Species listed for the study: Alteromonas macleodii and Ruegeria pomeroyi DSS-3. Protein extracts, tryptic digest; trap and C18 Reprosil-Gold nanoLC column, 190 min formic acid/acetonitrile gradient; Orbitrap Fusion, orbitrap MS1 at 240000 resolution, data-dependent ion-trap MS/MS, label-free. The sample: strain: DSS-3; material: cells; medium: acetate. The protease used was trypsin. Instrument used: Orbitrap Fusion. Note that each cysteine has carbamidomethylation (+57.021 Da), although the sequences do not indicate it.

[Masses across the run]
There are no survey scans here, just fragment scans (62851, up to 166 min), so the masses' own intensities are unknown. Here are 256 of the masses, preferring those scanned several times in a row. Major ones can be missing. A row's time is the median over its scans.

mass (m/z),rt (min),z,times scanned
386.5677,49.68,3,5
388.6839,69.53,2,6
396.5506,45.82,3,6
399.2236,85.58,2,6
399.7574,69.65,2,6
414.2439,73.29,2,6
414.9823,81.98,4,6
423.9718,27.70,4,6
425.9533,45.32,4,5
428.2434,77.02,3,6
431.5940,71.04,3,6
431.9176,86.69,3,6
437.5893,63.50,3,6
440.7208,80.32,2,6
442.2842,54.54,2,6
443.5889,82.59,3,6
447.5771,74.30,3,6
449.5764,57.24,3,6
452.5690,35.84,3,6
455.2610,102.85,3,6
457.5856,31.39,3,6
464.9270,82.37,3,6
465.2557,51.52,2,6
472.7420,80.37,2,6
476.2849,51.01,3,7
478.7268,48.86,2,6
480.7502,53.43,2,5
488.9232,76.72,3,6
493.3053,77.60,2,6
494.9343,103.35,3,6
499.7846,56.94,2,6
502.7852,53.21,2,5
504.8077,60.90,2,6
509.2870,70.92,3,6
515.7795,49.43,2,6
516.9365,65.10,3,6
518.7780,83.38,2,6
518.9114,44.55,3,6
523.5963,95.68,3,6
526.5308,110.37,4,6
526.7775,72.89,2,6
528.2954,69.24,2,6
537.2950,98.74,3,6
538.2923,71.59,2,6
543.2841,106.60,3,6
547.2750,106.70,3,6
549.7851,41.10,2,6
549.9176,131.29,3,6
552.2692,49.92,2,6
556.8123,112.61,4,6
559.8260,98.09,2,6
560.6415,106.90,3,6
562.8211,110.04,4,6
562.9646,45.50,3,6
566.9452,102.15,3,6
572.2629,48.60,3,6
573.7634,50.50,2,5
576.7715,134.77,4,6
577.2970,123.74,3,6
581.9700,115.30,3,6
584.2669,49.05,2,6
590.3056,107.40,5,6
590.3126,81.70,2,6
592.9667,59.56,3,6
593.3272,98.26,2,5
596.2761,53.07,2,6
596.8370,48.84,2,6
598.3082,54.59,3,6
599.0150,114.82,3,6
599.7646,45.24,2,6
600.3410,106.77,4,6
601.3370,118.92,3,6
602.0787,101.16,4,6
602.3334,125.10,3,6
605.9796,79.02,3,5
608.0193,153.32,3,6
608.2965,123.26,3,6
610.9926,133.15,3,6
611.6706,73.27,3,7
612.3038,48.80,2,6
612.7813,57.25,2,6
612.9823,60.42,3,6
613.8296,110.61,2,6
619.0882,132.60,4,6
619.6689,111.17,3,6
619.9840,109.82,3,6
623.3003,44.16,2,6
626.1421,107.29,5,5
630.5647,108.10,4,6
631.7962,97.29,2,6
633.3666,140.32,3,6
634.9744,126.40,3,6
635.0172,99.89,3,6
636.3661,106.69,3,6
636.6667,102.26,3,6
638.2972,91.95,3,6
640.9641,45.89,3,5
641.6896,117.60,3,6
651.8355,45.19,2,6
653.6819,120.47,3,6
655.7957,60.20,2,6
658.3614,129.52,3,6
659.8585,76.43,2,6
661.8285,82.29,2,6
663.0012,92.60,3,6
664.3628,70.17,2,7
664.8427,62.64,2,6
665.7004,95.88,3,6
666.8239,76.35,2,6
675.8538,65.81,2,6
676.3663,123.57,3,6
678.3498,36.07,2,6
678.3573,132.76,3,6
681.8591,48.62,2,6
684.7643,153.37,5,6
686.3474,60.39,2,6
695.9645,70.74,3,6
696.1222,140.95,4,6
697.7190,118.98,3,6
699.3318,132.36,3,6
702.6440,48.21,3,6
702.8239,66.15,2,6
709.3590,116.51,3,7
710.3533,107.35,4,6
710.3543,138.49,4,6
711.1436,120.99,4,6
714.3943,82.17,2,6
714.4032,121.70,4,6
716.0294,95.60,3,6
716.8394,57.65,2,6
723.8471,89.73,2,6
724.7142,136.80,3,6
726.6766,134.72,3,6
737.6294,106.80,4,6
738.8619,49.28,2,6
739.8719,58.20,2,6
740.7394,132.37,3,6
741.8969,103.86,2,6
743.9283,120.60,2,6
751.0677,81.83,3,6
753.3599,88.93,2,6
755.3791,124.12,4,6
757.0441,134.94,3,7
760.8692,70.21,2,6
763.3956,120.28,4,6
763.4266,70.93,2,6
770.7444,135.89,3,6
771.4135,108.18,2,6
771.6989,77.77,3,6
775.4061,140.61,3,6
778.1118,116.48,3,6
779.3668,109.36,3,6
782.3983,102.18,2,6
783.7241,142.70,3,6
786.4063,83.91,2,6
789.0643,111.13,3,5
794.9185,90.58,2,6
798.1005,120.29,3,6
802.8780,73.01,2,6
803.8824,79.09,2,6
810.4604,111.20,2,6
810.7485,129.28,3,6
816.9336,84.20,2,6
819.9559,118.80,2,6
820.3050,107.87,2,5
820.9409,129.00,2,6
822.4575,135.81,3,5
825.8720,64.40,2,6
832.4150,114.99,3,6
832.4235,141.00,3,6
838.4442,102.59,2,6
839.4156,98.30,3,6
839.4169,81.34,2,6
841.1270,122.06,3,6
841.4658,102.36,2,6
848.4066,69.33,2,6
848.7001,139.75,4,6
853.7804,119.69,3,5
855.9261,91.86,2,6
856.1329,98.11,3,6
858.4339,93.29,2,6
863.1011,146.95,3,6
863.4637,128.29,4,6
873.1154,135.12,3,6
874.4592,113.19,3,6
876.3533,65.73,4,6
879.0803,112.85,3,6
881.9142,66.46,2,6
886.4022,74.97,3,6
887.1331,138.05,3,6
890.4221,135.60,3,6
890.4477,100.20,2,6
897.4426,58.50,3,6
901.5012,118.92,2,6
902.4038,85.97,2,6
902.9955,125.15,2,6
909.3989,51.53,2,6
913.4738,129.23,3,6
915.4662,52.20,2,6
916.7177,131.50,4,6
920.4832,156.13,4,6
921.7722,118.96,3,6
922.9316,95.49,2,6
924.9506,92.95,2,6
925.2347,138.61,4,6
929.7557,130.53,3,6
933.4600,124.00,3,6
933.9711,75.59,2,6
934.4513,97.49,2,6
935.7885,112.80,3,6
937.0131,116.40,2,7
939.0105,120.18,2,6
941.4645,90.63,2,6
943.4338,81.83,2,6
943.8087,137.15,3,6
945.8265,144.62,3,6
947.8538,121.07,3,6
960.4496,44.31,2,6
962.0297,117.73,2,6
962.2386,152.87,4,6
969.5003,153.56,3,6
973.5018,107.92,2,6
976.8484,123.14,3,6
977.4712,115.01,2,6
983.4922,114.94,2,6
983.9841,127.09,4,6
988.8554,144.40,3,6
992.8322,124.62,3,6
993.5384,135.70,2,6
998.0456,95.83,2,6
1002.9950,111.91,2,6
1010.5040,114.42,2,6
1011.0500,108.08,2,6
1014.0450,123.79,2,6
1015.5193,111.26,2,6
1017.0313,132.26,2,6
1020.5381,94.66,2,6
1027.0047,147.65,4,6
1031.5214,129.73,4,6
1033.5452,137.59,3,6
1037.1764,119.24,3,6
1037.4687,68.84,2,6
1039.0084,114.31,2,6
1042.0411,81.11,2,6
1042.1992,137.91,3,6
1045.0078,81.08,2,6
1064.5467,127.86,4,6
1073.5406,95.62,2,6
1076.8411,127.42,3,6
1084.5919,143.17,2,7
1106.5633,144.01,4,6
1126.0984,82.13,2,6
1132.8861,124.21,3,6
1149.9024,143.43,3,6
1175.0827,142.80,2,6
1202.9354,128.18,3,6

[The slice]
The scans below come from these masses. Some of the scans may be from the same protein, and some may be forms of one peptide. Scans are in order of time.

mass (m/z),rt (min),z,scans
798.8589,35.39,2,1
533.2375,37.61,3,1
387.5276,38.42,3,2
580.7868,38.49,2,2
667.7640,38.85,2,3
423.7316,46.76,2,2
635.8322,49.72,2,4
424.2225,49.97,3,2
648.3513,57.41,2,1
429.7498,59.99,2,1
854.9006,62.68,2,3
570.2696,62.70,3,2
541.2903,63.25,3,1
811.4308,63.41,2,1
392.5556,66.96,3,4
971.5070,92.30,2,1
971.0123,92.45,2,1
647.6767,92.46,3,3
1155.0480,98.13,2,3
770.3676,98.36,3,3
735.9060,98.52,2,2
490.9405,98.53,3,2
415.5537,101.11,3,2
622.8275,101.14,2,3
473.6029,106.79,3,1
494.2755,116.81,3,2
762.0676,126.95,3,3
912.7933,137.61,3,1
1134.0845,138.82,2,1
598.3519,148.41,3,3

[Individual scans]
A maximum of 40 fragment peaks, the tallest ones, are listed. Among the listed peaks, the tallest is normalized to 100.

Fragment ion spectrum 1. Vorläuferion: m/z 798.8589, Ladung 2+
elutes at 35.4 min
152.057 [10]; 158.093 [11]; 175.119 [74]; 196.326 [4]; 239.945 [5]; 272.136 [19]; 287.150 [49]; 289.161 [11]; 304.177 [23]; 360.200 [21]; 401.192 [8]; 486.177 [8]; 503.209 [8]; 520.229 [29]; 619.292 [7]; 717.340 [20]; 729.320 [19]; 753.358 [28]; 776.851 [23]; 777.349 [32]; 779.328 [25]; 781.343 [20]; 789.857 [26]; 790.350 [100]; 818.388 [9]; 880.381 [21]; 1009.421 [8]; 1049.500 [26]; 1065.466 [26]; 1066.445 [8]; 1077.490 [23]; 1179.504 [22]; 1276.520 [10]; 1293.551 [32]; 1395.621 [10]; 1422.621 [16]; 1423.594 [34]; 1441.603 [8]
Interpretation: FRNNGQTCVCANR
Probability correct: 99%
Source protein: Succinate-semialdehyde dehydrogenase (gabD-2, Q5LN84)
Fragment assignments:
158.093,y1-NH3
175.119,y1
272.136,y2-NH3
287.150,b2-NH3
289.161,y2
304.177,b2
360.200,y3
401.192,b3-NH3
503.209,y4-NH3
520.229,y4
619.292,y5
717.340,b6
779.328,y6
789.857,parent-H2O++
790.350,parent-NH3++
818.388,b7
880.381,y7
1049.500,a9
1065.466,y9
1077.490,b9
1179.504,y10
1276.520,y11-NH3
1293.551,y11
1422.621,b12

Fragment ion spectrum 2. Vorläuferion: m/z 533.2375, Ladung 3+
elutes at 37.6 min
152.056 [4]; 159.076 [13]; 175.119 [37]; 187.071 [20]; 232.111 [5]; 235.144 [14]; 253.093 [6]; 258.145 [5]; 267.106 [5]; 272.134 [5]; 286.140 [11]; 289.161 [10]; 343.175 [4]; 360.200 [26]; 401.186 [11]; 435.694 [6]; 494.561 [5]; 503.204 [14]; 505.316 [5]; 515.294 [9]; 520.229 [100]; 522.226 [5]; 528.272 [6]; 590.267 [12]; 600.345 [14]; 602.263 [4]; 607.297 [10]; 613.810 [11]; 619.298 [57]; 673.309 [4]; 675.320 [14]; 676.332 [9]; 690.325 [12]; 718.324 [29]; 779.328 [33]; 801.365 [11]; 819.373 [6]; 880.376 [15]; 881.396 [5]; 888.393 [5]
Relative to scan 1, this peptide measures about 0.99 Da heavier. Shared peaks include scan 1's y1, y2, y3, y4, y5, y6 and y7. Moved by the same mass: that scan's b6 to 718.324, b7 to 819.373.
Interpretation: FRNN[Deamidated]GQTCVCANR
Probability correct: 80%
Other possibilities: FRN[Deamidated]NGQTCVCANR (15%)
The peaks do not settle the modification site.
Source protein: Succinate-semialdehyde dehydrogenase (gabD-2, Q5LN84)
Fragment assignments for the first candidate:
175.119,y1
272.134,y2-NH3
289.161,y2
343.175,y3-NH3
360.200,y3
503.204,y4-NH3
520.229,y4
590.267,b5
619.298,y5
718.324,b6
779.328,y6
801.365,b7-H2O
819.373,b7
880.376,y7

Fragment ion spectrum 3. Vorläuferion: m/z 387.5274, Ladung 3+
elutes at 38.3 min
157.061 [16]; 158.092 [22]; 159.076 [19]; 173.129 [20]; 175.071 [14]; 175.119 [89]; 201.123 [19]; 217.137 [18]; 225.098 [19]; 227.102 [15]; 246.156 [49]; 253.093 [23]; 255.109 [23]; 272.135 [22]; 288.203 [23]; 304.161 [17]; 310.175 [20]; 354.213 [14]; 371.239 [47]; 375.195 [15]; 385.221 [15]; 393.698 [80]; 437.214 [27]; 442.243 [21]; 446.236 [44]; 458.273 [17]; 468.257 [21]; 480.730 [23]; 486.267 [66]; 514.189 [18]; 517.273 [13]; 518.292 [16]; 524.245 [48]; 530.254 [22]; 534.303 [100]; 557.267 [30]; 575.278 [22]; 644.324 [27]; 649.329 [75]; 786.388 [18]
Interpretation: LSSSHDYPVR
Probability correct: 99%
Source protein: DNA gyrase subunit A (gyrA, Q5LRS4)
Fragment assignments:
157.061,int SS-H2O
158.092,y1-NH3
173.129,a2
175.071,int SS
175.119,y1
201.123,b2
225.098,int SH
253.093,int HD
354.213,y3-NH3
371.239,y3
393.698,y6++
437.214,y7++
480.730,y8++
517.273,y4-NH3
524.245,y9++
534.303,y4
649.329,y5
786.388,y6

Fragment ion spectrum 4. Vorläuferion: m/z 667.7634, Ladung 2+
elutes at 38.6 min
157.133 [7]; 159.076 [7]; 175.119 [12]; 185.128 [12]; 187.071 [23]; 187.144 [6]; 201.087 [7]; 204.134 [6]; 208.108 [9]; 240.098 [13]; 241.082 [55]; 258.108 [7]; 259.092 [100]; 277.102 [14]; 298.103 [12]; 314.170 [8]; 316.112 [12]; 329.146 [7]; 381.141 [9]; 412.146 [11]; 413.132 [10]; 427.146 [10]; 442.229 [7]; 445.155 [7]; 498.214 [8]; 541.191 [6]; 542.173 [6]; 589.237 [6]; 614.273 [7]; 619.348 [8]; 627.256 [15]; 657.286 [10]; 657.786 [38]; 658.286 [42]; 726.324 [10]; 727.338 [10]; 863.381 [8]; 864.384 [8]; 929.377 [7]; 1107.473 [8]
Interpretation: IAEQGDEEGEEE
Probability correct: 99%
Source protein: DNA gyrase subunit A (gyrA, Q5LRS4)
Fragment assignments:
157.133,a2
185.128,b2
259.092,y2-H2O
277.102,y2
298.103,int EEG-H2O
314.170,b3
316.112,int EEG
329.146,int AEQ
442.229,b4
445.155,y4-H2O
614.273,b6
929.377,b9
Probable co-eluting peptide: QPDGAHVEYCR (2+), giving y1 175.119, y3 498.214, y4 627.256, y5 726.324, y6 863.381

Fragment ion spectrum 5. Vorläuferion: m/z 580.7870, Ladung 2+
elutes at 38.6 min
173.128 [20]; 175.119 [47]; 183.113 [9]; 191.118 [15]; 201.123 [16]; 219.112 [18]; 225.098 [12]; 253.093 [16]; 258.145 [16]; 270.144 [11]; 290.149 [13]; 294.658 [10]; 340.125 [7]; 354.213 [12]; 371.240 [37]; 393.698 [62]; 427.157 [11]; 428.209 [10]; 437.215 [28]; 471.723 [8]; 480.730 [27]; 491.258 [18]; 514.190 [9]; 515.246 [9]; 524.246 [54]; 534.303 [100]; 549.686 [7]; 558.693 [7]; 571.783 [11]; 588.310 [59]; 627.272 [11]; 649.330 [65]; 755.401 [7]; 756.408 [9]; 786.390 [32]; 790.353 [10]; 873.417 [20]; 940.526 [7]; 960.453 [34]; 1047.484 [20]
The same neutral mass as scan 3, at another charge and at about the same time. The peaks in common include that scan's y3, y4, y5, y6, y6++, y7++, y8++ and y9++.
Interpretation: LSSSHDYPVR
Probability correct: 99%
Source protein: DNA gyrase subunit A (gyrA, Q5LRS4)
Fragment assignments:
173.128,a2
175.119,y1
183.113,b2-H2O
201.123,b2
225.098,int SH
253.093,int HD
270.144,b3-H2O
340.125,int SHD
354.213,y3-NH3
371.240,y3
393.698,y6++
427.157,int SSHD
428.209,y7-H2O++
437.215,y7++
471.723,y8-H2O++
480.730,y8++
515.246,y9-H2O++
524.246,y9++
534.303,y4
571.783,parent-H2O++
627.272,b6
649.330,y5
786.390,y6
873.417,y7
960.453,y8
1047.484,y9

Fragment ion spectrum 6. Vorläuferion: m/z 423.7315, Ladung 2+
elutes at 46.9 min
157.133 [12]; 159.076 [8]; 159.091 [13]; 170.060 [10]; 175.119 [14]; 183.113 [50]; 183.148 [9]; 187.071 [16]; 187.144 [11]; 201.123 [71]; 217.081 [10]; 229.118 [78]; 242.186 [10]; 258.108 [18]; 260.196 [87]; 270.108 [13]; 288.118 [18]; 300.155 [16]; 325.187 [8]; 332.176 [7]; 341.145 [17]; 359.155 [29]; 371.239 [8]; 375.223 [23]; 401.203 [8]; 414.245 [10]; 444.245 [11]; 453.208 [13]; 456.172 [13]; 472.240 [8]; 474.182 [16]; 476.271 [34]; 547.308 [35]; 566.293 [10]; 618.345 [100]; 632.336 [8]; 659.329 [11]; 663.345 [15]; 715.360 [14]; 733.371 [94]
Interpretation: LDAATDLK
Probability correct: 99%
Source protein: Succinate-semialdehyde dehydrogenase (gabD-2, Q5LN84)
Fragment assignments:
159.076,int DA-CO
187.071,int DA
201.123,a2
217.081,int TD
229.118,b2
242.186,y2-H2O
258.108,int DAA
260.196,y2
270.108,int ATD-H2O
288.118,int ATD
300.155,b3
359.155,int DAAT
375.223,y3
401.203,int ATDL
444.245,a5
472.240,b5
476.271,y4
547.308,y5
618.345,y6
715.360,y7-H2O
733.371,y7

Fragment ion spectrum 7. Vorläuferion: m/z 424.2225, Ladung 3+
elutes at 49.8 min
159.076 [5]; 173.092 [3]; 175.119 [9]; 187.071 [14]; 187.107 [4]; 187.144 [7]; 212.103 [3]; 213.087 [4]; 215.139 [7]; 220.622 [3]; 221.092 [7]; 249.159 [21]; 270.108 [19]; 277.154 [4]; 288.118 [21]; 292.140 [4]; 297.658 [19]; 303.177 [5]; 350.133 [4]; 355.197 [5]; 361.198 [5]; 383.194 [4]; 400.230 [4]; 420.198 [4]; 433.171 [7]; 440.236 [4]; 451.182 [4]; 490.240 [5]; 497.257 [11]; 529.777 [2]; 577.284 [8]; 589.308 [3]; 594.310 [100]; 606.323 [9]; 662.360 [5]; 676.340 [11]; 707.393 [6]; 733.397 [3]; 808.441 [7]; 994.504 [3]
Interpretation: IYGETIPGHQR
Probability correct: 99%
Source protein: Succinate-semialdehyde dehydrogenase (gabD-2, Q5LN84)
Fragment assignments:
159.076,int GE-CO
175.119,y1
187.071,int GE
187.144,int TI-CO
215.139,int TI
220.622,y3++
221.092,int YG
249.159,a2
270.108,int GET-H2O
277.154,b2
288.118,int GET
292.140,int PGH
297.658,y5++
303.177,y2
350.133,int YGE
420.198,int PGHQ
440.236,y3
451.182,int YGET
497.257,y4
577.284,y5-NH3
594.310,y5
707.393,y6
808.441,y7
994.504,y9

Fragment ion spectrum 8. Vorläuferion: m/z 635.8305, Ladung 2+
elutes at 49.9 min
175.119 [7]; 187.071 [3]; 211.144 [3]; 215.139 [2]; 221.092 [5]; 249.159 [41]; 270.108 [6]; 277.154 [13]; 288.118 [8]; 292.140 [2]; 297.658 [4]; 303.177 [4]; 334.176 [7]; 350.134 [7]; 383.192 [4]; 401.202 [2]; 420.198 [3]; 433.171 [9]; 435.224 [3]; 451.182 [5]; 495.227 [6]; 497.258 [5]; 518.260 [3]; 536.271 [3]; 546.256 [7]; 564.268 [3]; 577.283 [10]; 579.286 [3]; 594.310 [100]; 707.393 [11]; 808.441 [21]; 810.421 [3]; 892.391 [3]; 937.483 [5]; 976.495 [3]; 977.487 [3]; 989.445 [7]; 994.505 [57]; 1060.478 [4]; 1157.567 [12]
The same neutral mass as scan 7, at another charge and at about the same time. Shared peaks include scan 7's y1, y2, y4, y5, y5++, y6, y7 and y9.
Interpretation: IYGETIPGHQR
Probability correct: 99%
Source protein: Succinate-semialdehyde dehydrogenase (gabD-2, Q5LN84)
Fragment assignments:
175.119,y1
187.071,int GE
211.144,int IP
215.139,int TI
221.092,int YG
249.159,a2
270.108,int GET-H2O
277.154,b2
288.118,int GET
292.140,int PGH
297.658,y5++
303.177,y2
334.176,b3
350.134,int YGE
401.202,int GETI
420.198,int PGHQ
451.182,int YGET
497.258,y4
536.271,a5
546.256,b5-H2O
564.268,b5
577.283,y5-NH3
579.286,y10++
594.310,y5
707.393,y6
808.441,y7
937.483,y8
976.495,y9-H2O
977.487,y9-NH3
994.505,y9
1157.567,y10

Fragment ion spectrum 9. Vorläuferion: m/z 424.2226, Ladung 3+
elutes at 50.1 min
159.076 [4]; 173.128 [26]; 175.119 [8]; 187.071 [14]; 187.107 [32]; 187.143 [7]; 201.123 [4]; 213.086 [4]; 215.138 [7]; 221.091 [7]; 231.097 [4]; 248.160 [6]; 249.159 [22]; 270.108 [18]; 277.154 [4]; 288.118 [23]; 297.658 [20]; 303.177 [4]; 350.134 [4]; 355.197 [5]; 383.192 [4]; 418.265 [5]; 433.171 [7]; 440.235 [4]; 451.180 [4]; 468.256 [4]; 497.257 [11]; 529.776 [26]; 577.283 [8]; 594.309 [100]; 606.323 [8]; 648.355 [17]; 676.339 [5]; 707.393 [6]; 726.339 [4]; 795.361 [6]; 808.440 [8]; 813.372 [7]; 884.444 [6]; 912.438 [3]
Same precursor as scan 7 and at about the same time. Shared peaks include that scan's y1, y2, y3, y4, y5, y5++, y6 and y7.
Interpretation: IYGETIPGHQR
Probability correct: 99%
Source protein: Succinate-semialdehyde dehydrogenase (gabD-2, Q5LN84)
Fragment assignments:
159.076,int GE-CO
175.119,y1
187.071,int GE
187.143,int TI-CO
213.086,int ET-H2O
215.138,int TI
221.091,int YG
231.097,int ET
249.159,a2
270.108,int GET-H2O
277.154,b2
288.118,int GET
297.658,y5++
303.177,y2
350.134,int YGE
440.235,y3
451.180,int YGET
497.257,y4
577.283,y5-NH3
594.309,y5
707.393,y6
808.440,y7

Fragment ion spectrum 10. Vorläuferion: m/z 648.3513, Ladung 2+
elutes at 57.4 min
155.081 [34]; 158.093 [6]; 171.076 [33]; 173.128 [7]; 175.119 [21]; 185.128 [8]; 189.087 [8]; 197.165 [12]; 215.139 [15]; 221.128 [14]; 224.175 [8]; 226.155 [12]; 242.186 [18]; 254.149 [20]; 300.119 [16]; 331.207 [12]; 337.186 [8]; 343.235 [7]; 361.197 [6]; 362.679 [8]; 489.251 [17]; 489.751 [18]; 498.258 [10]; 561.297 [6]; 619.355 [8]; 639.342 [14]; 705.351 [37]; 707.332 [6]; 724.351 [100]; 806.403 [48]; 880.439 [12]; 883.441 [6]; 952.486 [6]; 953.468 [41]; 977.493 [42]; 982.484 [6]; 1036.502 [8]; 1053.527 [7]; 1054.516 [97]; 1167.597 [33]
Interpretation: KLTFTGSTEVGR
Probability correct: 99%
Source protein: Succinate-semialdehyde dehydrogenase (gabD-2, Q5LN84)
Fragment assignments:
158.093,y1-NH3
175.119,y1
215.139,int LT
224.175,b2-H2O
242.186,b2
331.207,y3
343.235,b3
561.297,y5
639.342,parent-H2O++
705.351,y7
806.403,y8
953.468,y9
1036.502,y10-H2O
1054.516,y10
1167.597,y11
Probable co-eluting peptide: STEPGVPEHWR (2+), giving b2 189.087, y2 361.197, y3 498.258, y5 724.351, y7 880.439, y8 977.493

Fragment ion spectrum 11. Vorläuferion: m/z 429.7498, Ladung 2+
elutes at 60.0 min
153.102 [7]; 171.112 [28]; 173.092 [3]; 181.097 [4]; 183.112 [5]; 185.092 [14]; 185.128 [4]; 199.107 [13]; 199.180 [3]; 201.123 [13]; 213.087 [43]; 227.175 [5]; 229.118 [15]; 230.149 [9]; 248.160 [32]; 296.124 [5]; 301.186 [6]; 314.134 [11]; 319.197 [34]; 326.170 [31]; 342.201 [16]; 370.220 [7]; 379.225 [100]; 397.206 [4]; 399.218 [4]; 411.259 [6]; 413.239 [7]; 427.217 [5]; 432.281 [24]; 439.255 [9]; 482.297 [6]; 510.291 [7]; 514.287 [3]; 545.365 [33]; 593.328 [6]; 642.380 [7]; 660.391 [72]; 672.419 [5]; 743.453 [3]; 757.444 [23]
Interpretation: TPDLLATK
Probability correct: 99%
Source protein: Succinate-semialdehyde dehydrogenase (gabD-2, Q5LN84)
Fragment assignments:
171.112,a2
173.092,int AT
181.097,b2-H2O
185.092,int PD-CO
185.128,int LA
199.107,b2
199.180,int LL-CO
201.123,int DL-CO
213.087,int PD
227.175,int LL
229.118,int DL
230.149,y2-H2O
248.160,y2
296.124,b3-H2O
301.186,y3-H2O
314.134,b3
319.197,y3
326.170,int PDL
342.201,int DLL
370.220,y7-H2O++
379.225,y7++
413.239,int DLLA
427.217,b4
432.281,y4
439.255,int PDLL
510.291,int PDLLA
545.365,y5
593.328,b6-H2O
642.380,y6-H2O
660.391,y6
757.444,y7

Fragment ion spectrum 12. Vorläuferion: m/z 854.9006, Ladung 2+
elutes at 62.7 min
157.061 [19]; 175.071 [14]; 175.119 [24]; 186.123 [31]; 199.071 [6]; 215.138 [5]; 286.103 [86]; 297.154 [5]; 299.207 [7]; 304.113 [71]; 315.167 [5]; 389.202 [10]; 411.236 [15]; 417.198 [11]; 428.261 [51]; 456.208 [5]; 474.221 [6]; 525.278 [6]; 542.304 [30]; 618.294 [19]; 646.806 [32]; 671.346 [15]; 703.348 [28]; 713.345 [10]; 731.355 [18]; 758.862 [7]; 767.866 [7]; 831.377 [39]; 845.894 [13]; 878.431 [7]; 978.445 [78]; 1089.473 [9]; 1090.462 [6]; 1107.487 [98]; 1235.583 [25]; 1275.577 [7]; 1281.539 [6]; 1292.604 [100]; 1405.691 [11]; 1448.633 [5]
Interpretation: SSEIGKEFCENPGVR
Probability correct: 99%
Source protein: Succinate-semialdehyde dehydrogenase (gabD-2, Q5LN84)
Fragment assignments:
157.061,b2-H2O
175.071,b2
175.119,y1
186.123,int GK
286.103,b3-H2O
297.154,int GKE-H2O
299.207,int IGK
304.113,b3
315.167,int GKE
389.202,a4
411.236,y4-NH3
417.198,b4
428.261,y4
456.208,b5-H2O
474.221,b5
525.278,y5-NH3
542.304,y5
618.294,y10++
646.806,y11++
671.346,y6
703.348,y12++
713.345,b7-H2O
731.355,b7
758.862,y13-H2O++
767.866,y13++
831.377,y7
845.894,parent-H2O++
878.431,b8
978.445,y8
1089.473,y9-H2O
1090.462,y9-NH3
1107.487,y9
1235.583,y10
1275.577,y11-NH3
1281.539,b11
1292.604,y11
1405.691,y12

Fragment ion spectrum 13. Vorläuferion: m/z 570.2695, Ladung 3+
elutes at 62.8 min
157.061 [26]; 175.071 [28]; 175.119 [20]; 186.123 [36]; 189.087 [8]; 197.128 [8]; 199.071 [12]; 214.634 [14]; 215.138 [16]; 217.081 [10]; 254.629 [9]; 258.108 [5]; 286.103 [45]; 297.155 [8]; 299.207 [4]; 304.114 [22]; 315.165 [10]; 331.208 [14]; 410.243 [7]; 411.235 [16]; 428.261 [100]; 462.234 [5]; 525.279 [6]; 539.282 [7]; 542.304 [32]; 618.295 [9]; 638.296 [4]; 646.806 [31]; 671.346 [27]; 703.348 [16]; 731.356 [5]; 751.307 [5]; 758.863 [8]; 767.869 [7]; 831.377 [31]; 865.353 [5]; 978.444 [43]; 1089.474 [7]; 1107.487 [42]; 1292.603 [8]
Same neutral mass as scan 12, in a different charge state and at about the same time. Shared peaks include scan 12's y7, y8, y9, y10++, y11, y11++, y12++ and y13++.
Interpretation: SSEIGKEFCENPGVR
Probability correct: 99%
Source protein: Succinate-semialdehyde dehydrogenase (gabD-2, Q5LN84)
Fragment assignments:
157.061,b2-H2O
175.071,b2
175.119,y1
186.123,int GK
189.087,int SE-CO
199.071,int SE-H2O
214.634,y4++
217.081,int SE
286.103,b3-H2O
297.155,int GKE-H2O
299.207,int IGK
304.114,b3
315.165,int GKE
331.208,y3
411.235,y4-NH3
428.261,y4
462.234,int GKEF
525.279,y5-NH3
542.304,y5
618.295,y10++
638.296,y11-NH3++
646.806,y11++
671.346,y6
703.348,y12++
731.356,b7
758.863,y13-H2O++
767.869,y13++
831.377,y7
978.444,y8
1089.474,y9-H2O
1107.487,y9
1292.603,y11

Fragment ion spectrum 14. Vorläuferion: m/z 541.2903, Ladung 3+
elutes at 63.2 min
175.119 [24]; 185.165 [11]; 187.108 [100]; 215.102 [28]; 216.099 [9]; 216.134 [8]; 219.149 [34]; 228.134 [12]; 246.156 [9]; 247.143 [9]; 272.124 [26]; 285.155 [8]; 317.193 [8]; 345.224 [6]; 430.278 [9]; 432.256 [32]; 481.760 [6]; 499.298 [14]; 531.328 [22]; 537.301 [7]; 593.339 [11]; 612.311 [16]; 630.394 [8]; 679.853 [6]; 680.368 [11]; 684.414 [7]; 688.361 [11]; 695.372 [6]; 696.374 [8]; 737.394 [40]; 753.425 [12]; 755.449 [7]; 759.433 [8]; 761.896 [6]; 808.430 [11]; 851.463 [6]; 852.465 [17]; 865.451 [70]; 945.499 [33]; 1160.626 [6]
Interpretation: VFNTSKGEEVVSVAR
Probability correct: 99%
Source protein: DNA gyrase subunit A (gyrA, Q5LRS4)
Fragment assignments:
175.119,y1
219.149,a2
246.156,y2
247.143,b2
345.224,y3
432.256,y4
531.328,y5
537.301,y10++
630.394,y6
679.853,b13-H2O++
688.361,y13++
759.433,y7
761.896,y14++
945.499,y9
1160.626,y11
Probable co-eluting peptide: RLSVPAELAGKPVQR (3+), giving y4 499.298, y6 684.414, b7 753.425, y7 755.449

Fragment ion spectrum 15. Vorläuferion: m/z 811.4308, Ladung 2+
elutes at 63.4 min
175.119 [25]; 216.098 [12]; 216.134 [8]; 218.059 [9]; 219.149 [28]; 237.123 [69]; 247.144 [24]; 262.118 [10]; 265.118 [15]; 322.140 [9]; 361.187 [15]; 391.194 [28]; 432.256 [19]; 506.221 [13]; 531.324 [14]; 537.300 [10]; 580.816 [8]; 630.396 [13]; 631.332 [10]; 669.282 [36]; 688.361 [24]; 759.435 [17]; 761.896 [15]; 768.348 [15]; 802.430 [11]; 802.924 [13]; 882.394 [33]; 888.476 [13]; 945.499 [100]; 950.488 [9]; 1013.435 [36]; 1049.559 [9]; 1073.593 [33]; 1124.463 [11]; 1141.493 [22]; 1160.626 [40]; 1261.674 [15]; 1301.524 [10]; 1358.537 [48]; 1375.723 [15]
The same neutral mass as scan 14, in a different charge state and at about the same time. Shared peaks include that scan's y5, y6, y7, y9, y10++, y11, y13++ and y14++.
Interpretation: VFNTSKGEEVVSVAR
Probability correct: 99%
Source protein: DNA gyrase subunit A (gyrA, Q5LRS4)
Fragment assignments:
175.119,y1
216.098,int NT
216.134,int SK
219.149,a2
247.144,b2
262.118,int FN
361.187,b3
432.256,y4
531.324,y5
537.300,y10++
580.816,y11++
630.396,y6
688.361,y13++
759.435,y7
761.896,y14++
802.430,parent-H2O++
802.924,parent-NH3++
888.476,y8
945.499,y9
1073.593,y10
1160.626,y11
1261.674,y12
1375.723,y13
Probable co-eluting peptide: TYGCQMNVYDSER (2+), giving b2 265.118, b3 322.140, y3 391.194, y4 506.221, y5 669.282, y6 768.348, y7 882.394, y8 1013.435, y9 1141.493, y10 1301.524, y11 1358.537

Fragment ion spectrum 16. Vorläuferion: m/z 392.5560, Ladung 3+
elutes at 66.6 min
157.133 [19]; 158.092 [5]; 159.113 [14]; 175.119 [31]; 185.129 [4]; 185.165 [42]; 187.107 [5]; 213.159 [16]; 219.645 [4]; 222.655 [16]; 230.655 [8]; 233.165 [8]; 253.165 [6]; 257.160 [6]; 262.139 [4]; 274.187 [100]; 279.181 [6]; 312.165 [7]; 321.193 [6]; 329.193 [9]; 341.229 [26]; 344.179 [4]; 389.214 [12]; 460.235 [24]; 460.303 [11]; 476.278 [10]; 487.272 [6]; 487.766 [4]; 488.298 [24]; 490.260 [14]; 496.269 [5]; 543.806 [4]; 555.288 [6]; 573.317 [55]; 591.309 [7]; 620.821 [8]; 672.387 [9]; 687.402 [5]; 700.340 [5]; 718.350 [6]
Interpretation: AIRFPTTDVR
Probability correct: 99%
Source protein: DNA gyrase subunit A (gyrA, Q5LRS4)
Fragment assignments:
157.133,a2
158.092,y1-NH3
175.119,y1
185.129,b2
257.160,y2-NH3
274.187,y2
341.229,b3
389.214,y3
460.303,a4
488.298,b4
490.260,y4
496.269,y8++
543.806,y9-H2O++
591.309,y5

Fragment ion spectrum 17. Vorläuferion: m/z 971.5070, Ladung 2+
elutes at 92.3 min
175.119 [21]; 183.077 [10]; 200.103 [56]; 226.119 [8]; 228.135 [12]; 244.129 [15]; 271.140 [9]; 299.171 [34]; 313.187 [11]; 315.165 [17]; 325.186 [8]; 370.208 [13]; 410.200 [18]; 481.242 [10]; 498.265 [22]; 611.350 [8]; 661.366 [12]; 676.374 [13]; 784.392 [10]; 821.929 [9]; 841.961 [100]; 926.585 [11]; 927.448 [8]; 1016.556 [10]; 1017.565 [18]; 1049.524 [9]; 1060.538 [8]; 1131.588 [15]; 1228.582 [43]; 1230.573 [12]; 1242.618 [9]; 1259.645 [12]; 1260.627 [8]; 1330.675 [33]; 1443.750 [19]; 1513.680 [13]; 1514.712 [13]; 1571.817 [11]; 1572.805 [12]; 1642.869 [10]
Interpretation: AQVAGAIAQAEAAQKEWAK via the M+1 peak
Probability correct: 90%
Source protein: Succinate-semialdehyde dehydrogenase (gabD-2, Q5LN84)
Fragment assignments:
183.077,b2-NH3
200.103,b2
228.135,int QV
271.140,int AQA
299.171,b3
313.187,int IAQ
370.208,b4
410.200,b5-NH3
481.242,b6-NH3
498.265,b6
611.350,b7
661.366,y5
821.929,y16++
1060.538,y9
1131.588,y10
1242.618,y11-NH3
1259.645,y11
1330.675,y12
1443.750,y13
1571.817,y15

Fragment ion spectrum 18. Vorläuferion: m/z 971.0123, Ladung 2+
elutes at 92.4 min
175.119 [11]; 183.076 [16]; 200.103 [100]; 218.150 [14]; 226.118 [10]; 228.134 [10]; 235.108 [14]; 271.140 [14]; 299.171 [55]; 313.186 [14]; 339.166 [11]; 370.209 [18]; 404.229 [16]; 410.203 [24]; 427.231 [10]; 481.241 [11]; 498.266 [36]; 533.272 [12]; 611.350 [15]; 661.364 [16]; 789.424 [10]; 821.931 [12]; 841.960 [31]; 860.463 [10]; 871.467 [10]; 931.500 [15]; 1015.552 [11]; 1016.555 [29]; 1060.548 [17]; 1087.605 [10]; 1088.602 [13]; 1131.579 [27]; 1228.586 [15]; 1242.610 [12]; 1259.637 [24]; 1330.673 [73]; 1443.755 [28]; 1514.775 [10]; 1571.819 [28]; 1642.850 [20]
Interpretation: AQVAGAIAQAEAAQKEWAK
Probability correct: 99%
Source protein: Succinate-semialdehyde dehydrogenase (gabD-2, Q5LN84)
Fragment assignments:
183.076,b2-NH3
200.103,b2
218.150,y2
228.134,int QV
271.140,int AQA
299.171,b3
313.186,int IAQ
370.209,b4
404.229,y3
410.203,b5-NH3
427.231,b5
481.241,b6-NH3
498.266,b6
533.272,y4
611.350,b7
661.364,y5
789.424,y6
821.931,y16++
860.463,y7
871.467,y17++
931.500,y8
1060.548,y9
1131.579,y10
1242.610,y11-NH3
1259.637,y11
1330.673,y12
1443.755,y13
1571.819,y15
1642.850,y16

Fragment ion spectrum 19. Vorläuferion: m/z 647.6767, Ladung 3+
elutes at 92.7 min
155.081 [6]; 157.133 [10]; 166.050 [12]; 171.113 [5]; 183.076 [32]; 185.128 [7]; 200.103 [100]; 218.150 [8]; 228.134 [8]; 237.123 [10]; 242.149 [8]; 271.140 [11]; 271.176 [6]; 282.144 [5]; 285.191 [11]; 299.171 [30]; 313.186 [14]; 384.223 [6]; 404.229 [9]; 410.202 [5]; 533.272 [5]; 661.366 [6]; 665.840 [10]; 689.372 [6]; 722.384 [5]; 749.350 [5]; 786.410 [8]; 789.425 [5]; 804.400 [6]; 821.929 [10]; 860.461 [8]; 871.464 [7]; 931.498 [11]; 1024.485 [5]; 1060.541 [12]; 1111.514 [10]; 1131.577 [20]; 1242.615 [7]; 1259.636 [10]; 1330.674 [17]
Same neutral mass as scan 18, in a different charge state and at about the same time. The peaks in common include that scan's y7, y8, y9, y10, y11, y12, y16++ and y17++.
Interpretation: AQVAGAIAQAEAAQKEWAK
Probability correct: 99%
Source protein: Succinate-semialdehyde dehydrogenase (gabD-2, Q5LN84)
Fragment assignments:
157.133,int AI-CO
171.113,int VA
183.076,b2-NH3
185.128,int AI
200.103,b2
218.150,y2
228.134,int QV
242.149,int GAI
271.140,int AQA
271.176,a3
282.144,b3-NH3
299.171,b3
313.186,int IAQ
384.223,int AIAQ
404.229,y3
410.202,b5-NH3
533.272,y4
661.366,y5
665.840,y12++
722.384,y13++
786.410,y15++
789.425,y6
821.929,y16++
860.461,y7
871.464,y17++
931.498,y8
1060.541,y9
1131.577,y10
1242.615,y11-NH3
1259.636,y11
1330.674,y12

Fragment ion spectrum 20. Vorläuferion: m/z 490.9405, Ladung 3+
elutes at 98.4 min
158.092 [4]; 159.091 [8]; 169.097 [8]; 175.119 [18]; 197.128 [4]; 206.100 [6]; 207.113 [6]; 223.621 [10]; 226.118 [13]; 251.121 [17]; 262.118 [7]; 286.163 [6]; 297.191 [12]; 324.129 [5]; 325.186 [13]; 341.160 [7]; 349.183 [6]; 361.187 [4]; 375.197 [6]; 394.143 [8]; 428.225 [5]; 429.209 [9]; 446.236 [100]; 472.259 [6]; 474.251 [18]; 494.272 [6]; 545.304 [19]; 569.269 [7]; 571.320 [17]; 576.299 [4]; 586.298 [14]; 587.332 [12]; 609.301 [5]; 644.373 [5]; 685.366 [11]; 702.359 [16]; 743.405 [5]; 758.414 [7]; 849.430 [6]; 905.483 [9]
Interpretation: AGIPAGVFNVVPSSR
Probability correct: 99%
Source protein: Succinate-semialdehyde dehydrogenase (gabD-2, Q5LN84)
Fragment assignments:
158.092,y1-NH3
169.097,int PA
175.119,y1
197.128,int VP
223.621,y4++
226.118,int PAG
262.118,int FN
325.186,int PAGV
349.183,y3
361.187,int VFN
428.225,y4-H2O
429.209,y4-NH3
446.236,y4
545.304,y5
586.298,int PAGVFN
644.373,y6
758.414,y7
905.483,y8

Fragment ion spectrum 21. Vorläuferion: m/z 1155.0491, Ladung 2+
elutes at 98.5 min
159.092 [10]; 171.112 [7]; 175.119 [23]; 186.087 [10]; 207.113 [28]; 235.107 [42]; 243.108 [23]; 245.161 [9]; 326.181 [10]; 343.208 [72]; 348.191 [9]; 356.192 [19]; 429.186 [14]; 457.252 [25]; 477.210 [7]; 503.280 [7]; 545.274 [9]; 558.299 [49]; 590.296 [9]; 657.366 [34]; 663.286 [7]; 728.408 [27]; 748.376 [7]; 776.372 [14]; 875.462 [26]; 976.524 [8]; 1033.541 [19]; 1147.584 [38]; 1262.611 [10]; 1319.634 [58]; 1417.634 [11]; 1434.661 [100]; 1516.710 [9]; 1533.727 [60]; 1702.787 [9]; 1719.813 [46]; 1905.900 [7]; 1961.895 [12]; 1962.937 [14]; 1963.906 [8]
Interpretation: AYIGGQWVDGDNGTFAVTNPAR
Probability correct: 99%
Source protein: Succinate-semialdehyde dehydrogenase (gabD-2, Q5LN84)
Fragment assignments:
159.092,imm(W)
171.112,int IG
175.119,y1
186.087,int GQ
207.113,a2
235.107,b2
243.108,int GGQ
326.181,y3-NH3
343.208,y3
348.191,b3
356.192,int IGGQ
429.186,int GGQW
457.252,y4
558.299,y5
590.296,b6
657.366,y6
728.408,y7
748.376,a7
776.372,b7
976.524,y9
1033.541,y10
1147.584,y11
1262.611,y12
1319.634,y13
1417.634,y14-NH3
1434.661,y14
1516.710,y15-NH3
1533.727,y15
1702.787,y16-NH3
1719.813,y16
1961.895,y19

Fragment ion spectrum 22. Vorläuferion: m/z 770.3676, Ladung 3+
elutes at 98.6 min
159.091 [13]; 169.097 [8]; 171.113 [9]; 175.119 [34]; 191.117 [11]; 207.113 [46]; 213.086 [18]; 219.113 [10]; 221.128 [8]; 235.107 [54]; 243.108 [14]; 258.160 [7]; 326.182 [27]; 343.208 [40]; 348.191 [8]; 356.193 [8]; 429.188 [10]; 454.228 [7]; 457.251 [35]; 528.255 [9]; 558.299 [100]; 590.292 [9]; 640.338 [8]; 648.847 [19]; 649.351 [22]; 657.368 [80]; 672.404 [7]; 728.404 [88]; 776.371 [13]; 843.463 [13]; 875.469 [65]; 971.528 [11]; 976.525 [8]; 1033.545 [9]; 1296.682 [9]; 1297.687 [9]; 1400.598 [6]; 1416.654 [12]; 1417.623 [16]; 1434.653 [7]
The same neutral mass as scan 21, at another charge and at about the same time. The peaks in common include scan 21's y1, y3, y4, y5, y6, y7, y9 and y10.
Interpretation: AYIGGQWVDGDNGTFAVTNPAR
Probability correct: 99%
Source protein: Succinate-semialdehyde dehydrogenase (gabD-2, Q5LN84)
Fragment assignments:
159.091,imm(W)
169.097,int PA
171.113,int IG
175.119,y1
191.117,int FA-CO
207.113,a2
219.113,int FA
235.107,b2
243.108,int GGQ
326.182,y3-NH3
343.208,y3
348.191,b3
356.193,y7-NH3++
429.188,int GGQW
457.251,y4
558.299,y5
590.292,b6
640.338,y6-NH3
657.368,y6
728.404,y7
776.371,b7
875.469,y8
976.525,y9
1033.545,y10
1416.654,y14-H2O
Probable co-eluting peptide: AGLPDLQNGPSSLIR (2+), giving b5 454.228, y6 672.404, y8 843.463, y9 971.528, y12 1296.682

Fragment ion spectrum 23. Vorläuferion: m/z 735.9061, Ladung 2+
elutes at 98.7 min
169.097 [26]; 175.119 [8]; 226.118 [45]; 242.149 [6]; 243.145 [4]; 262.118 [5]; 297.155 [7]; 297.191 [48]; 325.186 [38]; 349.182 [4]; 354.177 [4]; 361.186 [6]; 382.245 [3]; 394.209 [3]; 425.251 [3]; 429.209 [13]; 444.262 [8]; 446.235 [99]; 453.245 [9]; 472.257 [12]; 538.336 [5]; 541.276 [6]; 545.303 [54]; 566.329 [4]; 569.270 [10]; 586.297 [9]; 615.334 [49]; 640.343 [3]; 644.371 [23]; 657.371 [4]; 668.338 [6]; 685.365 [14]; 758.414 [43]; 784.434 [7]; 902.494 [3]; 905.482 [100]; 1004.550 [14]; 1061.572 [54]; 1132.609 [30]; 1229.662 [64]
The same neutral mass as scan 20, in a different charge state and at about the same time. The peaks in common include scan 20's y1, y3, y4, y5, y6, y7 and y8.
Interpretation: AGIPAGVFNVVPSSR
Probability correct: 99%
Source protein: Succinate-semialdehyde dehydrogenase (gabD-2, Q5LN84)
Fragment assignments:
169.097,int PA
175.119,y1
226.118,int PAG
242.149,b3
262.118,int FN
325.186,int PAGV
349.182,y3
361.186,int VFN
429.209,y4-NH3
446.235,y4
453.245,y8++
472.257,int PAGVF
538.336,a7
545.303,y5
566.329,b7
586.297,int PAGVFN
615.334,y12++
644.371,y6
758.414,y7
905.482,y8
1004.550,y9
1061.572,y10
1132.609,y11
1229.662,y12

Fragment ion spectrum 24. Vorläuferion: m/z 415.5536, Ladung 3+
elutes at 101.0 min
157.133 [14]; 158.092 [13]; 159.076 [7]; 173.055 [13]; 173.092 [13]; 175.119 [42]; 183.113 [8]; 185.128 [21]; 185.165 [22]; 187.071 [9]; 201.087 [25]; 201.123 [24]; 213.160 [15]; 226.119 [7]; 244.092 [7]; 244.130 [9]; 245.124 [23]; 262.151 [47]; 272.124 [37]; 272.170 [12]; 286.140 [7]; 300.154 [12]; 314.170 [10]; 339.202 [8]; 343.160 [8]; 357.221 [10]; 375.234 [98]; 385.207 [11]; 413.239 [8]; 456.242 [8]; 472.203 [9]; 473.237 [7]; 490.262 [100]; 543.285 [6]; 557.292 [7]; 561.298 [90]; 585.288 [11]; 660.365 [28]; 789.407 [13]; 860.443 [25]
Interpretation: GDVIAEVADLSR
Probability correct: 99%
Source protein: Succinate-semialdehyde dehydrogenase (gabD-2, Q5LN84)
Fragment assignments:
157.133,int IA-CO
158.092,y1-NH3
159.076,int AD-CO
173.055,b2
173.092,int AE-CO
175.119,y1
183.113,int LS-H2O
185.128,int IA
185.165,int VI-CO
187.071,int AD
201.087,int AE
201.123,int LS
213.160,int VI
244.130,a3
245.124,y2-NH3
262.151,y2
272.124,b3
286.140,int VAD
300.154,int AEV
314.170,int IAE
357.221,y3-H2O
375.234,y3
385.207,b4
413.239,int VIAE
456.242,b5
473.237,y4-NH3
490.262,y4
543.285,y5-H2O
557.292,a6
561.298,y5
585.288,b6
660.365,y6
789.407,y7
860.443,y8

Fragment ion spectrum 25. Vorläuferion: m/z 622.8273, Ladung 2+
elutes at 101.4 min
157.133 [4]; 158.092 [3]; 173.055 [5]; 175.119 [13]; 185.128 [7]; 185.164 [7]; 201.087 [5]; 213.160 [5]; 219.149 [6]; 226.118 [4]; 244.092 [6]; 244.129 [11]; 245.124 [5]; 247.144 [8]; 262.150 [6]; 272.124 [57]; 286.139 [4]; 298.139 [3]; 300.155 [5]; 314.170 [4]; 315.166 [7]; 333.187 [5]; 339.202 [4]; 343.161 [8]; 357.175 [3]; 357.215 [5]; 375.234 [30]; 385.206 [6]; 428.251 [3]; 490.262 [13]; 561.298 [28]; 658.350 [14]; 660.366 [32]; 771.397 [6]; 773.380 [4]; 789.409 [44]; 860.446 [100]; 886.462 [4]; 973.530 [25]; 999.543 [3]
Same neutral mass as scan 24, at another charge and at about the same time. The peaks in common include scan 24's y1, y2, y3, y4, y5, y6, y7 and y8.
Interpretation: GDVIAEVADLSR
Probability correct: 99%
Source protein: Succinate-semialdehyde dehydrogenase (gabD-2, Q5LN84)
Fragment assignments:
157.133,int IA-CO
158.092,y1-NH3
173.055,b2
175.119,y1
185.128,int IA
185.164,int VI-CO
201.087,int AE
213.160,int VI
244.129,a3
245.124,y2-NH3
262.150,y2
272.124,b3
286.139,int VAD
300.155,int AEV
314.170,int IAE
357.215,a4
375.234,y3
385.206,b4
490.262,y4
561.298,y5
660.366,y6
771.397,y7-H2O
789.409,y7
860.446,y8
973.530,y9

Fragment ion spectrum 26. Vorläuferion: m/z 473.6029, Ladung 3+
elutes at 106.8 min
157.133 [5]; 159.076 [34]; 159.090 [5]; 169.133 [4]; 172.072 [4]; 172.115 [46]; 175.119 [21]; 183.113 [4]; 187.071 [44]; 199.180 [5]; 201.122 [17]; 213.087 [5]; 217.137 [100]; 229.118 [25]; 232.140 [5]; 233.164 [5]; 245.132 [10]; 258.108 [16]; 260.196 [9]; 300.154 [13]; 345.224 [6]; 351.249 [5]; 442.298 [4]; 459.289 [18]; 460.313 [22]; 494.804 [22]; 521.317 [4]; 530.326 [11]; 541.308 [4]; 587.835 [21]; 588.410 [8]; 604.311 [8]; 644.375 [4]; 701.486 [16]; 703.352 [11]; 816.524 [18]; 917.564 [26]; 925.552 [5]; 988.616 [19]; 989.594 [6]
Interpretation: MLDAATDLKSLLK
Probability correct: 99%
Source protein: Succinate-semialdehyde dehydrogenase (gabD-2, Q5LN84)
Fragment assignments:
159.076,int DA-CO
183.113,int SL-H2O
187.071,int DA
201.122,int SL
217.137,a2
229.118,int LD
245.132,b2
258.108,int DAA
260.196,y2
300.154,int LDA
351.249,y6++
442.298,y4-H2O
459.289,y8++
460.313,y4
494.804,y9++
521.317,y10-H2O++
530.326,y10++
587.835,y11++
588.410,y5
644.375,y12++
701.486,y6
816.524,y7
917.564,y8
988.616,y9

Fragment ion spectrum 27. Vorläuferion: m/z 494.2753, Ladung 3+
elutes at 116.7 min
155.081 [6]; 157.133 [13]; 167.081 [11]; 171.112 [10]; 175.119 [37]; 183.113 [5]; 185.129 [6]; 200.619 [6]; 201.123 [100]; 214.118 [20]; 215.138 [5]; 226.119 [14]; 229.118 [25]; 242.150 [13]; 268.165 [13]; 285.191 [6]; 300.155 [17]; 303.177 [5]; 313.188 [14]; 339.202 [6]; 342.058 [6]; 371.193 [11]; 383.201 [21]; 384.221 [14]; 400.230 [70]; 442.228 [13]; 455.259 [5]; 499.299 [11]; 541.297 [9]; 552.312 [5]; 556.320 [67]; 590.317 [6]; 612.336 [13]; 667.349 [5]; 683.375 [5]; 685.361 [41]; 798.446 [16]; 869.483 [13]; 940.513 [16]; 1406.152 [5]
Interpretation: DIAAAVAALEGVPQR
Probability correct: 99%
Source protein: Precorrin-6x reductase (cobK, Q5LPI0)
Fragment assignments:
157.133,int IA-CO
171.112,int AV
175.119,y1
185.129,int IA
200.619,y3++
201.123,a2
214.118,int AAA
226.119,int PQ
229.118,b2
242.150,int AAV
300.155,b3
303.177,y2
313.188,int AAAV
371.193,b4
383.201,y3-NH3
400.230,y3
442.228,b5
499.299,y4
541.297,b6
556.320,y5
612.336,b7
667.349,y6-H2O
683.375,b8
685.361,y6
798.446,y7
869.483,y8
940.513,y9

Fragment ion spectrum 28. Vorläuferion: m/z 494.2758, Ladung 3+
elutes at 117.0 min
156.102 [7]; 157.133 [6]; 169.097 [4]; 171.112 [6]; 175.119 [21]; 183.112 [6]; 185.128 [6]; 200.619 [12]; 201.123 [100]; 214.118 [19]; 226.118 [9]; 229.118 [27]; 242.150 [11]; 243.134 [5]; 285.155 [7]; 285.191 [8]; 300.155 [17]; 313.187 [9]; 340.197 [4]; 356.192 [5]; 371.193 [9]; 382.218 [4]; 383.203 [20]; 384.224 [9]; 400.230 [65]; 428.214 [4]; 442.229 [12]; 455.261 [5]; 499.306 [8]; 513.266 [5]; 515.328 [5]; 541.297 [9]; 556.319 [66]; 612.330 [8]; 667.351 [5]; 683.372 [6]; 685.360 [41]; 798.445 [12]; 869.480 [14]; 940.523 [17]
Same precursor as scan 27 and at about the same time. Recurring here: scan 27's y1, y3, y3++, y5, y6, y7, y8 and y9.
Interpretation: DIAAAVAALEGVPQR
Probability correct: 99%
Source protein: Precorrin-6x reductase (cobK, Q5LPI0)
Fragment assignments:
157.133,int IA-CO
171.112,int AV
175.119,y1
185.128,int IA
200.619,y3++
201.123,a2
214.118,int AAA
226.118,int PQ
229.118,b2
242.150,int AAV
243.134,int LE
300.155,b3
313.187,int AAAV
371.193,b4
382.218,y3-H2O
383.203,y3-NH3
400.230,y3
442.229,b5
541.297,b6
556.319,y5
612.330,b7
667.351,y6-H2O
683.372,b8
685.360,y6
798.445,y7
869.480,y8
940.523,y9

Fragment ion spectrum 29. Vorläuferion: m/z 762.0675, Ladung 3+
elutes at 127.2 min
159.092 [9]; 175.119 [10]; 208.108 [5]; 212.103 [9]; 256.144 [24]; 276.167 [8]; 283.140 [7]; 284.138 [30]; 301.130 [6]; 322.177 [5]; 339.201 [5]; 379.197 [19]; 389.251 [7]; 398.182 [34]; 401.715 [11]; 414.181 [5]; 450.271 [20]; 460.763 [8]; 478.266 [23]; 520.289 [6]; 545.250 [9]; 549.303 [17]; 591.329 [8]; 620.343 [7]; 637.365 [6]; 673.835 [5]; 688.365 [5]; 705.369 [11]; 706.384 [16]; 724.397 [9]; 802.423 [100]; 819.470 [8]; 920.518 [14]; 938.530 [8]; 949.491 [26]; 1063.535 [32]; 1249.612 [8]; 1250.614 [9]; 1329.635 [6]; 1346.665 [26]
Interpretation: QPIGVAASITPWNFPNAMITR
Probability correct: 99%
Source protein: Succinate-semialdehyde dehydrogenase (gabD-2, Q5LN84)
Fragment assignments:
159.092,imm(W)
175.119,y1
208.108,b2-H2O
212.103,int PN
256.144,int PW-CO
276.167,y2
283.140,int PNA
284.138,int PW
301.130,int WN
322.177,b3-NH3
339.201,b3
379.197,b4-NH3
389.251,y3
398.182,int PWN
401.715,y7++
414.181,int PNAM
478.266,b5-NH3
520.289,y4
545.250,int PWNF
549.303,b6-NH3
591.329,y5
620.343,b7-NH3
637.365,b7
673.835,y11++
705.369,y6
706.384,b8-H2O
724.397,b8
802.423,y7
819.470,b9-H2O
920.518,b10-H2O
938.530,b10
949.491,y8
1063.535,y9
1249.612,y10
1250.614,y10 isotope
1329.635,y11-NH3
1346.665,y11

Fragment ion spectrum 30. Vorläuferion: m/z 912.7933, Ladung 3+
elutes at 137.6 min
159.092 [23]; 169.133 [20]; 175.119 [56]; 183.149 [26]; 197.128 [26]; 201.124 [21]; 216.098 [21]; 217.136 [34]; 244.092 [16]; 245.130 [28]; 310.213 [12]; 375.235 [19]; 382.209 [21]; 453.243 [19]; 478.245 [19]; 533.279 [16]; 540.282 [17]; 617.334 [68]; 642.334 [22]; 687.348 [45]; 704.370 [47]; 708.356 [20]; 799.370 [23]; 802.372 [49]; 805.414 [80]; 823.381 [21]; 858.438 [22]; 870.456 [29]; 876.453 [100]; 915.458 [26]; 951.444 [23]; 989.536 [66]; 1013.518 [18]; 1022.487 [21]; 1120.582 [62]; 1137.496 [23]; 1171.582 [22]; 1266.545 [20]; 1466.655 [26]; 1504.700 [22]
Interpretation: GGTLAASFPVLMDDQIMLATSGGQSIR
Probability correct: 90%
Source protein: DNA gyrase subunit A (gyrA, Q5LRS4)
Fragment assignments:
169.133,int PV-CO
175.119,y1
197.128,int PV
201.124,int SI
216.098,b3
244.092,int DQ
245.130,int FP
310.213,int PVL
375.235,y3
382.209,b5-H2O
453.243,b6-H2O
540.282,b7-H2O
617.334,y6
687.348,b8-H2O
704.370,y7
805.414,y8
858.438,y9-H2O
876.453,y9
989.536,y10
1120.582,y11

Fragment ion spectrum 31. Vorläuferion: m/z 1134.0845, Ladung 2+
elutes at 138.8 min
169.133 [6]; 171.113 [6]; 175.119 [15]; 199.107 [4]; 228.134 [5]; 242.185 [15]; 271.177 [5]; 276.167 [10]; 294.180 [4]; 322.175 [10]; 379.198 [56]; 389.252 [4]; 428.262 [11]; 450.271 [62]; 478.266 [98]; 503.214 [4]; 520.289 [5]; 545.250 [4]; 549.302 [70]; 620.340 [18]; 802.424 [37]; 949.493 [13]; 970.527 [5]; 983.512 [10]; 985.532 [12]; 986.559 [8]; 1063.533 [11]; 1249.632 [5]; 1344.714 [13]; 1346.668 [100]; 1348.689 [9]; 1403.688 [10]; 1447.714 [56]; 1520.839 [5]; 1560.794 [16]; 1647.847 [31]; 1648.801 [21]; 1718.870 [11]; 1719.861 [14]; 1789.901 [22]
Relative to scan 29, this peptide measures about 17.03 Da lighter. Shared peaks include scan 29's y2, y3, y4, y7, y8, y9, y10 and y11. Shifted by that mass: scan 29's b3 to 322.175, b7 to 620.340.
Interpretation: [Gln->pyro-Glu]-QPIGVAASITPWNFPNAMITR
Probability correct: 99%
Source protein: Succinate-semialdehyde dehydrogenase (gabD-2, Q5LN84)
Fragment assignments:
171.113,int IG
175.119,y1
199.107,int TP
228.134,int GVA
276.167,y2
294.180,a3
322.175,b3
379.198,b4
389.252,y3
450.271,a5
478.266,b5
520.289,y4
545.250,int PWNF
549.302,b6
620.340,b7
802.424,y7
949.493,y8
1063.533,y9
1249.632,y10
1346.668,y11
1447.714,y12
1560.794,y13
1647.847,y14
1718.870,y15
1719.861,y15 isotope
1789.901,y16

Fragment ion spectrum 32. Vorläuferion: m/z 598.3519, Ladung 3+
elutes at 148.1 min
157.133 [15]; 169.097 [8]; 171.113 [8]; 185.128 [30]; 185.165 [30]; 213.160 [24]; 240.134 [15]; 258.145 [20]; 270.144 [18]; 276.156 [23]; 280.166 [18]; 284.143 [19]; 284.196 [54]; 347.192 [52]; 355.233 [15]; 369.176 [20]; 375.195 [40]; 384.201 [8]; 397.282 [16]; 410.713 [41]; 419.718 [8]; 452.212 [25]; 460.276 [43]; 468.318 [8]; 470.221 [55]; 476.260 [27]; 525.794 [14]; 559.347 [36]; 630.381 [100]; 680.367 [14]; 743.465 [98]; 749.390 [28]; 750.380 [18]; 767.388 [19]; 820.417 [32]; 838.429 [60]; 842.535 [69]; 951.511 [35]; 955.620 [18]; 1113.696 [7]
Interpretation: PAAETPLSALVLAVLAEK
Probability correct: 99%
Source protein: Succinate-semialdehyde dehydrogenase (gabD-2, Q5LN84)
Fragment assignments:
157.133,int AL-CO
169.097,b2
171.113,int AV
185.128,int AL
185.165,int LV-CO
213.160,int LV
240.134,b3
258.145,y2-H2O
276.156,y2
284.196,int ALV
347.192,y3
355.233,int AVLA
369.176,b4
397.282,int ALVL
452.212,b5-H2O
460.276,y4
470.221,b5
559.347,y5
630.381,y6
680.367,b7
743.465,y7
749.390,b8-H2O
767.388,b8
820.417,b9-H2O
838.429,b9
842.535,y8
951.511,b10
955.620,y9
1113.696,y11

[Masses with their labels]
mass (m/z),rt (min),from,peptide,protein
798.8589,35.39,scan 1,FRNNGQTCVCANR,gabD-2
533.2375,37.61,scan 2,FRNN[Deamidated]GQTCVCANR (site uncertain),gabD-2
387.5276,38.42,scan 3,LSSSHDYPVR,gyrA
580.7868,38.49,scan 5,LSSSHDYPVR,gyrA
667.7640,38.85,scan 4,IAEQGDEEGEEE,gyrA
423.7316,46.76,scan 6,LDAATDLK,gabD-2
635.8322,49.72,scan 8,IYGETIPGHQR,gabD-2
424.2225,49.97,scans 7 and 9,IYGETIPGHQR,gabD-2
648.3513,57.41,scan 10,KLTFTGSTEVGR,gabD-2
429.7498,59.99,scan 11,TPDLLATK,gabD-2
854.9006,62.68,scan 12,SSEIGKEFCENPGVR,gabD-2
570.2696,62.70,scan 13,SSEIGKEFCENPGVR,gabD-2
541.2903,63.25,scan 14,VFNTSKGEEVVSVAR,gyrA
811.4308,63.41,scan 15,VFNTSKGEEVVSVAR,gyrA
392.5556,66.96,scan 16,AIRFPTTDVR,gyrA
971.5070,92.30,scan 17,AQVAGAIAQAEAAQKEWAK via the M+1 peak,gabD-2
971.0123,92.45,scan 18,AQVAGAIAQAEAAQKEWAK,gabD-2
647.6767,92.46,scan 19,AQVAGAIAQAEAAQKEWAK,gabD-2
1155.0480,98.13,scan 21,AYIGGQWVDGDNGTFAVTNPAR,gabD-2
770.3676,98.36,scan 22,AYIGGQWVDGDNGTFAVTNPAR,gabD-2
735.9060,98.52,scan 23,AGIPAGVFNVVPSSR,gabD-2
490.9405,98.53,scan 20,AGIPAGVFNVVPSSR,gabD-2
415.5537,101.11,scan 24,GDVIAEVADLSR,gabD-2
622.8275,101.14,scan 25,GDVIAEVADLSR,gabD-2
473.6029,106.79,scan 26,MLDAATDLKSLLK,gabD-2
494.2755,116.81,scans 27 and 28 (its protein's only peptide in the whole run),DIAAAVAALEGVPQR,cobK (rests on one peptide)
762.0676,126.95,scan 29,QPIGVAASITPWNFPNAMITR,gabD-2
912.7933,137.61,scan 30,GGTLAASFPVLMDDQIMLATSGGQSIR,gyrA
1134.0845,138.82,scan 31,[Gln->pyro-Glu]-QPIGVAASITPWNFPNAMITR,gabD-2
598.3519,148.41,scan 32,PAAETPLSALVLAVLAEK,gabD-2

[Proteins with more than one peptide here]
- Scans 1, 2, 6, 7, 8, 9, 10, 11, 12, 13, 17, 18, 19, 20, 21, 22, 23, 24, 25, 26, 29, 31 and 32: 13 peptides of Succinate-semialdehyde dehydrogenase (gabD-2, Q5LN84). These scans cover residues 13-86, 146-156, 165-185, 201-260 and 303-315 of its 503 residues.
- Scans 3, 4, 5, 14, 15, 16 and 30: 5 peptides of DNA gyrase subunit A (gyrA, Q5LRS4). These scans cover residues 712-721, 817-826, 842-868 and 886-912 of its 912 residues.